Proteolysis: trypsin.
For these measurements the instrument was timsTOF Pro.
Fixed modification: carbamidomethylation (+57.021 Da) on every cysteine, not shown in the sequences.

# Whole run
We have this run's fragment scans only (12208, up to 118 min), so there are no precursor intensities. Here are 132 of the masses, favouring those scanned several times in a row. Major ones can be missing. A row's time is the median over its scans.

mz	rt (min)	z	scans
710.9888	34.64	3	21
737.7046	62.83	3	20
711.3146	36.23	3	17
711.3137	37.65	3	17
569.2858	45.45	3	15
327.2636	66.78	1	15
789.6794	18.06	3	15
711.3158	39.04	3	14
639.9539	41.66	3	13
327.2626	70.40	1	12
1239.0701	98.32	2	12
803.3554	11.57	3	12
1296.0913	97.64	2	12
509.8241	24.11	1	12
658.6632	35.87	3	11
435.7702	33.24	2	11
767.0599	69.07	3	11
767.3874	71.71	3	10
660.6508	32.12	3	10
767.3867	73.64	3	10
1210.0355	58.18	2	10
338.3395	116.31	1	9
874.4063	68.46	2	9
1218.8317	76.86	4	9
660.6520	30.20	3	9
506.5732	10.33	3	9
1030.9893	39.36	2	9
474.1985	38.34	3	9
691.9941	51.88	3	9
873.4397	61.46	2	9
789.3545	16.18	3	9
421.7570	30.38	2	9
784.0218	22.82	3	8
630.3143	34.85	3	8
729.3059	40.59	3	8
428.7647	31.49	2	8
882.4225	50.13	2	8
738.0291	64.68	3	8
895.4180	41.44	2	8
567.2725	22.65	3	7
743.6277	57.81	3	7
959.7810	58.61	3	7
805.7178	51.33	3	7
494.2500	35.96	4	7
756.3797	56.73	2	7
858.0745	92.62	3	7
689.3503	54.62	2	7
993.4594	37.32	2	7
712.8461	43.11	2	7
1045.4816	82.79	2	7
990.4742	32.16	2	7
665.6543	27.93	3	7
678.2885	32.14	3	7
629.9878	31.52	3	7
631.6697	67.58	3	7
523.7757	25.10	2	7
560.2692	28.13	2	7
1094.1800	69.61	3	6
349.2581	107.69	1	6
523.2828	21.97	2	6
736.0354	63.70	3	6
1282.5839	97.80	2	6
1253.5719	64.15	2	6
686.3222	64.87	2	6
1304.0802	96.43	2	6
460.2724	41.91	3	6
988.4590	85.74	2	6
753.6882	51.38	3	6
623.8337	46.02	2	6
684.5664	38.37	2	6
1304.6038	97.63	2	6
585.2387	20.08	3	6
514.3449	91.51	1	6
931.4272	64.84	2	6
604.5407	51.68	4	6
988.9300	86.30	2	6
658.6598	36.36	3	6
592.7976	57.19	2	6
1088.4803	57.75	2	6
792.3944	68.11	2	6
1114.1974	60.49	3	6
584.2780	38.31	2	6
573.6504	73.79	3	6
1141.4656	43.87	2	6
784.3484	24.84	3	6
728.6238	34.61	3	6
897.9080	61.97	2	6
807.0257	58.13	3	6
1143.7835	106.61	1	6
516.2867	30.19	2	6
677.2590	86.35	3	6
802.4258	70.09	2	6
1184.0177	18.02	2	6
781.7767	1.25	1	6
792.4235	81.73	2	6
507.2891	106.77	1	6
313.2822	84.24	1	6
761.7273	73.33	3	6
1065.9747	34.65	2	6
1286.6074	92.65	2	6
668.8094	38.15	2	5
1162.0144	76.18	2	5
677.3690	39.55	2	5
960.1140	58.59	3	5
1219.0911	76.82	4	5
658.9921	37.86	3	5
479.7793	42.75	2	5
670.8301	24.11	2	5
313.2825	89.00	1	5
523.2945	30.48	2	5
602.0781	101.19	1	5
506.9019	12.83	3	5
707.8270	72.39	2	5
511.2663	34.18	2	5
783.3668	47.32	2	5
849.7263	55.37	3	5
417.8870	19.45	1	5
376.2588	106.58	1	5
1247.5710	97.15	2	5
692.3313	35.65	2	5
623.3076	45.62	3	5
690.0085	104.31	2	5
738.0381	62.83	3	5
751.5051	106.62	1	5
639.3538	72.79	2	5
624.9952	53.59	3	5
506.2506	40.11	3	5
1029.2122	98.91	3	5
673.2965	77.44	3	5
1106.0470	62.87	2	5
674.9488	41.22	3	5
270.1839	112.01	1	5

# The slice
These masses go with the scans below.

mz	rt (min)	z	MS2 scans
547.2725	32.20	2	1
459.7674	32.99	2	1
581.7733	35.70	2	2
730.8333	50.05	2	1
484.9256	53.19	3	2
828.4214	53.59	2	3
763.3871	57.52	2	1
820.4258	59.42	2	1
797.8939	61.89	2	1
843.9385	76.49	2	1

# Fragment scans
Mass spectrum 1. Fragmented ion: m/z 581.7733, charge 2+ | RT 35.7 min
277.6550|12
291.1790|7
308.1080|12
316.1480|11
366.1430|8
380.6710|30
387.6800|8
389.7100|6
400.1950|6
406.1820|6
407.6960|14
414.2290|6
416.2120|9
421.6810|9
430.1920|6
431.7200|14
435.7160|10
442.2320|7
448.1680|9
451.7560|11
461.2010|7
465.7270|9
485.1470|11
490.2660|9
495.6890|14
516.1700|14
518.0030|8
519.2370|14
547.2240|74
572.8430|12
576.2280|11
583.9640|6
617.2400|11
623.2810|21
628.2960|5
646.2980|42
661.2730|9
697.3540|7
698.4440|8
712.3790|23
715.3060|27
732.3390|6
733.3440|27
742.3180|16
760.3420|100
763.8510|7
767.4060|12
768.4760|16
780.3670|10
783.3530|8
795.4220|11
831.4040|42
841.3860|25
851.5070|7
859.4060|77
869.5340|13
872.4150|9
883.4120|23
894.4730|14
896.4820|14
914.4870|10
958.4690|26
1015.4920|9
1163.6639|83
Ion assignments:
* 380.6710 = b6^2
* 400.1950 = b3
* 519.2370 = a4
* 547.2240 = b4
* 628.2960 = b5-18
* 646.2980 = b5
* 732.3390 = a6
* 742.3180 = b6-18
* 760.3420 = b6
* 841.3860 = b7-18
* 859.4060 = b7
* 894.4730 = b8-64
* 958.4690 = b8
* 1015.4920 = b9
Call: VHYM[Oxidation]VNVVGE
ID confidence: almost certain, 99%
Other contenders: none found

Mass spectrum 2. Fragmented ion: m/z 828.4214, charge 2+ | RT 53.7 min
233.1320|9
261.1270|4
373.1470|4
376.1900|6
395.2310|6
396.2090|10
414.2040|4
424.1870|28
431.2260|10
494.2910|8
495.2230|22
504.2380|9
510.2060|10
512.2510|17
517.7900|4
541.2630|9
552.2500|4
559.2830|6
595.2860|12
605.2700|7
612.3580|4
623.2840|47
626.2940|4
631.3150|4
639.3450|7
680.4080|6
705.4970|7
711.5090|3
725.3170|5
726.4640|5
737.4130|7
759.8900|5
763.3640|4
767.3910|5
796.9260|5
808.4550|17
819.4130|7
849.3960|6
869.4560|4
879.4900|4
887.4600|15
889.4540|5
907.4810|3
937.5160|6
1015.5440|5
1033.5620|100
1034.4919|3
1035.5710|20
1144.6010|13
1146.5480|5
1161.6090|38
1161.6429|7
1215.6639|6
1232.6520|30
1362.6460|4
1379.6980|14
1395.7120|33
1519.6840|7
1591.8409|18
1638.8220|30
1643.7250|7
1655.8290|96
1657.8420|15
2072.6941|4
Ion assignments:
* 233.1320 = a2
* 261.1270 = b2
* 395.2310 = y3
* 396.2090 = y8-17^2
* 424.1870 = b3
* 431.2260 = b4-64
* 494.2910 = y4
* 495.2230 = b4
* 559.2830 = b5-64
* 595.2860 = a5
* 605.2700 = b5-18
* 623.2840 = b5
* 680.4080 = y6
* 737.4130 = y7
* 808.4550 = y8
* 819.4130 = prec-18^2
* 879.4900 = y9
* 1015.5440 = y11-18
* 1033.5620 = y11
* 1144.6010 = y12-17
* 1161.6429 = y12
* 1232.6520 = y13
* 1362.6460 = b14
* 1395.7120 = y14
* 1655.8290 = prec
Call: M[Oxidation]IYAQPGAAGSVVTFK
ID confidence: almost certain, 99%
Other contenders: none found

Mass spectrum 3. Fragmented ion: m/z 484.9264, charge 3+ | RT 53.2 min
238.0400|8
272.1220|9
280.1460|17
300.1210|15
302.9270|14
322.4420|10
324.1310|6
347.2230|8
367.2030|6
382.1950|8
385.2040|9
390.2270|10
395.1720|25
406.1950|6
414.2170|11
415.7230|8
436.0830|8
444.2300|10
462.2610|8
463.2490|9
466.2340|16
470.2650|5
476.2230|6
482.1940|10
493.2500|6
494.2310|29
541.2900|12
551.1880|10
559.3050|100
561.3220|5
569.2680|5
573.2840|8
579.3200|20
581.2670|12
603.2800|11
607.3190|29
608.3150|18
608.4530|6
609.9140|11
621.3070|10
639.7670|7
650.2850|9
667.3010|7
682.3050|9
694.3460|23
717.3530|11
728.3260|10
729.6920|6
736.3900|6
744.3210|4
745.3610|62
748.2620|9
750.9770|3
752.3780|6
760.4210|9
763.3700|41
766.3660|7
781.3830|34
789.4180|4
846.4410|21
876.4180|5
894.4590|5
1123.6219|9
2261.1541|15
Ion assignments:
* 280.1460 = b3
* 324.1310 = int(AHD)
* 347.2230 = y3
* 382.1950 = b8-18^2
* 385.2040 = int(SSIP)
* 395.1720 = b4
* 462.2610 = y4
* 476.2230 = b5-18
* 494.2310 = b5
* 541.2900 = y5-18
* 559.3050 = y5
* 579.3200 = a6
* 607.3190 = b6
* 694.3460 = b7
* 763.3700 = b8-18
* 781.3830 = b8
* 846.4410 = y8
* 894.4590 = b9
Call: AAHDVLSSIPDSLK
ID confidence: almost certain, 99%
Other contenders: none found

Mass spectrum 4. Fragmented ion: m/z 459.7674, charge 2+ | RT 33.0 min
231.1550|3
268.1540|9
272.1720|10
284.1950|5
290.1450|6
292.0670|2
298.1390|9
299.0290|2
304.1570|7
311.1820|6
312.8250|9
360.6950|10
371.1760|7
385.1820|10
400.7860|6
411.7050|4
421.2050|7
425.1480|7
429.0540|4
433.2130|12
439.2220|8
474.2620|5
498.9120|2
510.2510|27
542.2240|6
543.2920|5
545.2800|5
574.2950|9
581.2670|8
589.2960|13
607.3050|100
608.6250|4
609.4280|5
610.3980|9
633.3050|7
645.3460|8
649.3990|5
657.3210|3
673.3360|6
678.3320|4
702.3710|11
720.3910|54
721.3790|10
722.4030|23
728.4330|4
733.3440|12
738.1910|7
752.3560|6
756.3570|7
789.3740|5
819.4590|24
Ion assignments:
* 298.1390 = int(PAE)
* 304.1570 = y5^2
* 360.6950 = y6^2
* 421.2050 = y3-18
* 439.2220 = y3
* 510.2510 = y4
* 589.2960 = y5-18
* 607.3050 = y5
* 702.3710 = y6-18
* 720.3910 = y6
* 819.4590 = y7
Call: VVIPAEYK
ID confidence: almost certain, 99%
Other contenders: none found

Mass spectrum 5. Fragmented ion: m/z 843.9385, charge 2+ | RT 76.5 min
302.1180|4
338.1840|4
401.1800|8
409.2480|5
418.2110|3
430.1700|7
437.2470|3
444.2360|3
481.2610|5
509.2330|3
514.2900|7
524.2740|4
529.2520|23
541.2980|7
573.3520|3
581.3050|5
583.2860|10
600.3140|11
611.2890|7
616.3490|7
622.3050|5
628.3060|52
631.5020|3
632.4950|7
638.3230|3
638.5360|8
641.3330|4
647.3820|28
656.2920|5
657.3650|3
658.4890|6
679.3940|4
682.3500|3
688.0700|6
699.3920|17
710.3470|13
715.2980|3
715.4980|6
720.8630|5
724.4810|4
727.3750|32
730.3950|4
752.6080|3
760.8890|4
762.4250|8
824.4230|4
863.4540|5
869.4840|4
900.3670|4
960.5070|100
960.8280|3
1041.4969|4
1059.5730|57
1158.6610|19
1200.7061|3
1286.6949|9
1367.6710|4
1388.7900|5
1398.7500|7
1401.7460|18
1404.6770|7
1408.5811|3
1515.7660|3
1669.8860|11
Ion assignments:
* 338.1840 = y2
* 401.1800 = b3
* 430.1700 = int(WDQ)
* 437.2470 = y3
* 600.3140 = a5
* 611.2890 = b5-17
* 628.3060 = b5
* 647.3820 = y5
* 710.3470 = b6-17
* 727.3750 = b6
* 824.4230 = b7
* 863.4540 = y7
* 960.5070 = y8
* 1059.5730 = y9
* 1158.6610 = y10
* 1286.6949 = y11
* 1401.7460 = y12
Call: VWDQVVPTDPLVYR
ID confidence: almost certain, 99%
Other contenders: none found

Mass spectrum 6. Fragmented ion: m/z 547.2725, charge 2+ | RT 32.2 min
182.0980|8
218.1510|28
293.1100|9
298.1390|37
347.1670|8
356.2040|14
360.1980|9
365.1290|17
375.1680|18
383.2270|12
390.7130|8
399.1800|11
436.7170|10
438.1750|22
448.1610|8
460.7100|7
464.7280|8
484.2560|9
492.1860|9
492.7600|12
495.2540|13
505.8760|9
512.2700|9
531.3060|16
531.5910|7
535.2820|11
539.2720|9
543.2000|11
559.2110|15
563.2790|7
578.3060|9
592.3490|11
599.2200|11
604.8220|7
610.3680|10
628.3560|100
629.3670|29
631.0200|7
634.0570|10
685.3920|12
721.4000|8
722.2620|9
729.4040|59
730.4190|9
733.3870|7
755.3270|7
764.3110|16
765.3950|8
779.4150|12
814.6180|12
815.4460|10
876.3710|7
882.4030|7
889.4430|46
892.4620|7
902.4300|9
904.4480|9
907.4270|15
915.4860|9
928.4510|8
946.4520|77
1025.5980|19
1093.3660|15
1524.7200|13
Ion assignments:
* 218.1510 = y2
* 356.2040 = y7-18^2
* 365.1290 = b3
* 399.1800 = int(TPEA)
* 448.1610 = b4-18
* 464.7280 = y9-18^2
* 531.3060 = y5
* 628.3560 = y6
* 729.4040 = y7
* 876.3710 = b8
* 889.4430 = y8
* 928.4510 = y9-18
* 946.4520 = y9
Call: FGCTPEALAK
ID confidence: almost certain, 99%
Other contenders: none found

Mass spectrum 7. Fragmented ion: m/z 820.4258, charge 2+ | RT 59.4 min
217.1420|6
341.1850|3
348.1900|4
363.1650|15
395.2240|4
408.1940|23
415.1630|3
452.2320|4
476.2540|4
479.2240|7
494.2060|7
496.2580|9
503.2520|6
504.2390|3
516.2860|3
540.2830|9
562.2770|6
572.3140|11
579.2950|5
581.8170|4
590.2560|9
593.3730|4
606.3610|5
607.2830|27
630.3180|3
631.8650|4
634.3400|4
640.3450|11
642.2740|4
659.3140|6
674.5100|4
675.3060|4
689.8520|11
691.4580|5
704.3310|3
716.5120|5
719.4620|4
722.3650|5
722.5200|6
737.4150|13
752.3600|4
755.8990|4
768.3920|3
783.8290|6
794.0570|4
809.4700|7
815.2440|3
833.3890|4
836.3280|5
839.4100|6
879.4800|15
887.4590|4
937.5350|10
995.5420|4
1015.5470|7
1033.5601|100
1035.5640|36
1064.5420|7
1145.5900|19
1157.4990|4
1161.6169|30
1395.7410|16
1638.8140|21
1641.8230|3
Compared with scan 2, the neutral mass is about 15.99 Da lighter. Shared peaks include that scan's y3, y7, y9, y11, y12 and y14. Shifted by that mass: scan 2's b3 to 408.1940, b4 to 479.2240, b5 to 607.2830.
Ion assignments:
* 348.1900 = int(IYA)
* 363.1650 = int(YAQ)
* 395.2240 = y3
* 408.1940 = b3
* 479.2240 = b4
* 572.3140 = y12-18^2
* 579.2950 = a5
* 590.2560 = b5-17
* 593.3730 = y5
* 607.2830 = b5
* 689.8520 = y14-17^2
* 704.3310 = b6
* 737.4150 = y7
* 879.4800 = y9
* 1015.5470 = y11-18
* 1033.5601 = y11
* 1161.6169 = y12
* 1395.7410 = y14
Call: MIYAQPGAAGSVVTFK
ID confidence: almost certain, 99%
Other contenders: none found

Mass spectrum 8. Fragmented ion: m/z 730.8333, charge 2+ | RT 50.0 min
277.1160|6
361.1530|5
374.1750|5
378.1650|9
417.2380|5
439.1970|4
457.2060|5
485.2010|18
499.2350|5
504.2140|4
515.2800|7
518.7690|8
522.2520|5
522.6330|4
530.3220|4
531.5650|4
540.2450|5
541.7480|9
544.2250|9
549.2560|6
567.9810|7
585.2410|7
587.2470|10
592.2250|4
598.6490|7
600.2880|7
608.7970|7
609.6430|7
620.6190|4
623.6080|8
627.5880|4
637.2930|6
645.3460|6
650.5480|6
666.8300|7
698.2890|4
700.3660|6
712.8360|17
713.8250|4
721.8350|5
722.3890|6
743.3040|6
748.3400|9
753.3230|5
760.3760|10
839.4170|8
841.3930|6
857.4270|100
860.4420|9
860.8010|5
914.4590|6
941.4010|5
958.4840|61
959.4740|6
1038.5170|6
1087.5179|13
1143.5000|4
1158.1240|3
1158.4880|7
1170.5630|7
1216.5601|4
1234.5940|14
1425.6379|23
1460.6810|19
Ion assignments:
* 277.1160 = int(FE)
* 374.1750 = b3
* 378.1650 = int(FET)
* 417.2380 = y4
* 485.2010 = b4-18
* 530.3220 = y5
* 608.7970 = y11-18^2
* 645.3460 = y6
* 721.8350 = prec-18^2
* 760.3760 = y7
* 839.4170 = y8-18
* 857.4270 = y8
* 958.4840 = y9
* 1087.5179 = y10
* 1158.4880 = b10
* 1216.5601 = y11-18
* 1234.5940 = y11
* 1460.6810 = prec
Call: EPFETPDDLNGVK
ID confidence: highly likely, 90%
Other contenders: none found

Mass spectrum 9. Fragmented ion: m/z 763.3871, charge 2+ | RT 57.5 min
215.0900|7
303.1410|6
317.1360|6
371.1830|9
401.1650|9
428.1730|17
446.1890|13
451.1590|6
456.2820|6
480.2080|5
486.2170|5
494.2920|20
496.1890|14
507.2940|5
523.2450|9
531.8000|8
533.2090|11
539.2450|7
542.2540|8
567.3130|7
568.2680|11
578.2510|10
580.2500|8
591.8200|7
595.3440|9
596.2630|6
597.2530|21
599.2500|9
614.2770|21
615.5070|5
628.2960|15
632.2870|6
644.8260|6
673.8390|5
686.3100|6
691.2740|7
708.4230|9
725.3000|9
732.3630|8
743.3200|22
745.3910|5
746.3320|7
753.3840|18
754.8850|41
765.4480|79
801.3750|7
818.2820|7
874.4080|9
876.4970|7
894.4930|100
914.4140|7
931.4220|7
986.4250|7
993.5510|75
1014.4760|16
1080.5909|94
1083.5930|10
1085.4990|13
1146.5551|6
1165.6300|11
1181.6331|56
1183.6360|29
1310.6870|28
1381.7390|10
Ion assignments:
* 428.1730 = b5-18
* 446.1890 = b5
* 494.2920 = y4
* 531.8000 = y10-18^2
* 595.3440 = y5
* 614.2770 = b7-18
* 632.2870 = b7
* 708.4230 = y6
* 743.3200 = b8-18
* 754.8850 = prec-17^2
* 765.4480 = y7
* 876.4970 = y8-18
* 894.4930 = y8
* 931.4220 = b10
* 993.5510 = y9
* 1014.4760 = b11-18
* 1080.5909 = y10
* 1085.4990 = b12-18
* 1181.6331 = y11
* 1310.6870 = y12
* 1381.7390 = y13
Call: GSAETSVEGLTAIYK
ID confidence: almost certain, 99%
Other contenders: none found

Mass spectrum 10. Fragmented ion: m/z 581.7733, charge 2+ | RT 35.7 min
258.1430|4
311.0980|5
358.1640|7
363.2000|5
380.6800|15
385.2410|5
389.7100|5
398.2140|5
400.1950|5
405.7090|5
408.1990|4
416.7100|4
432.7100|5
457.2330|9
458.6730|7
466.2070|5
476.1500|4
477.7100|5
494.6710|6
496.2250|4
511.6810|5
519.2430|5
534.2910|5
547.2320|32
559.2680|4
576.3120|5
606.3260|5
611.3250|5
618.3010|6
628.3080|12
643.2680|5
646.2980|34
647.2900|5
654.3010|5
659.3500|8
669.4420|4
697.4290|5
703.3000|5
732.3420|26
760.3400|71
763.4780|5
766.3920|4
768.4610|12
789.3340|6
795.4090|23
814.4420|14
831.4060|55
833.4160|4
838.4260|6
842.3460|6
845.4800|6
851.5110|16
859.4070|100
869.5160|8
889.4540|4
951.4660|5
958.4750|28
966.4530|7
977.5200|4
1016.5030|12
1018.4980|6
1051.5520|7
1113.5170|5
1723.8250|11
Same precursor as scan 1 and at about the same time. Recurring here: that scan's b3, b4, b5, b6, b7 and b8.
Ion assignments:
* 400.1950 = b3
* 547.2320 = b4
* 618.3010 = a5
* 646.2980 = b5
* 732.3420 = a6
* 760.3400 = b6
* 795.4090 = b7-64
* 859.4070 = b7
* 958.4750 = b8
Call: VHYM[Oxidation]VNVVGE
ID confidence: almost certain, 99%
Other contenders: none found

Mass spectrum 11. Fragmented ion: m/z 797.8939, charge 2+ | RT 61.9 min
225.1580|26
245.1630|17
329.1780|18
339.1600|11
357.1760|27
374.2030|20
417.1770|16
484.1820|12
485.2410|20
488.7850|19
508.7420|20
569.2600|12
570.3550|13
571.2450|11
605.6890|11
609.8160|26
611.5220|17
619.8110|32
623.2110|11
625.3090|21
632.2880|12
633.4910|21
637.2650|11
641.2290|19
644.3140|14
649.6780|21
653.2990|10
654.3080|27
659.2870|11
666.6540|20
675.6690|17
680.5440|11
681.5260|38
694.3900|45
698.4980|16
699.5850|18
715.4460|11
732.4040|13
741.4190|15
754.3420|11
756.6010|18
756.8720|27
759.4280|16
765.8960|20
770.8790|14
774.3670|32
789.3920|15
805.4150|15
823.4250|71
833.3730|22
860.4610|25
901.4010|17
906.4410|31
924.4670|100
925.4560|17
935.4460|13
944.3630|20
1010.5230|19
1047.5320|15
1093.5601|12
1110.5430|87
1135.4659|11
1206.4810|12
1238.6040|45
Ion assignments:
* 329.1780 = a4
* 339.1600 = b4-18
* 357.1760 = b4
* 417.1770 = int(WTE)
* 485.2410 = b5
* 619.8110 = y10^2
* 653.2990 = b6-18
* 694.3900 = y6
* 754.3420 = b7-18
* 765.8960 = prec-64^2
* 789.3920 = prec-17^2
* 805.4150 = y7-18
* 823.4250 = y7
* 901.4010 = b8
* 924.4670 = y8
* 1110.5430 = y9
* 1135.4659 = b10
* 1238.6040 = y10
Call: EGGLQWTESM[Oxidation]SILK
ID confidence: highly likely, 90%
Other contenders: none found

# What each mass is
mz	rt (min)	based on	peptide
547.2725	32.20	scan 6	FGCTPEALAK
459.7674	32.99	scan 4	VVIPAEYK
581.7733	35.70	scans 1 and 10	VHYM[Oxidation]VNVVGE
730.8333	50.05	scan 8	EPFETPDDLNGVK
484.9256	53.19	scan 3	AAHDVLSSIPDSLK
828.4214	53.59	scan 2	M[Oxidation]IYAQPGAAGSVVTFK
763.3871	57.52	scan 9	GSAETSVEGLTAIYK
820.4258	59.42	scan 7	MIYAQPGAAGSVVTFK
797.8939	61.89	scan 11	EGGLQWTESM[Oxidation]SILK
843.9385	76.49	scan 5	VWDQVVPTDPLVYR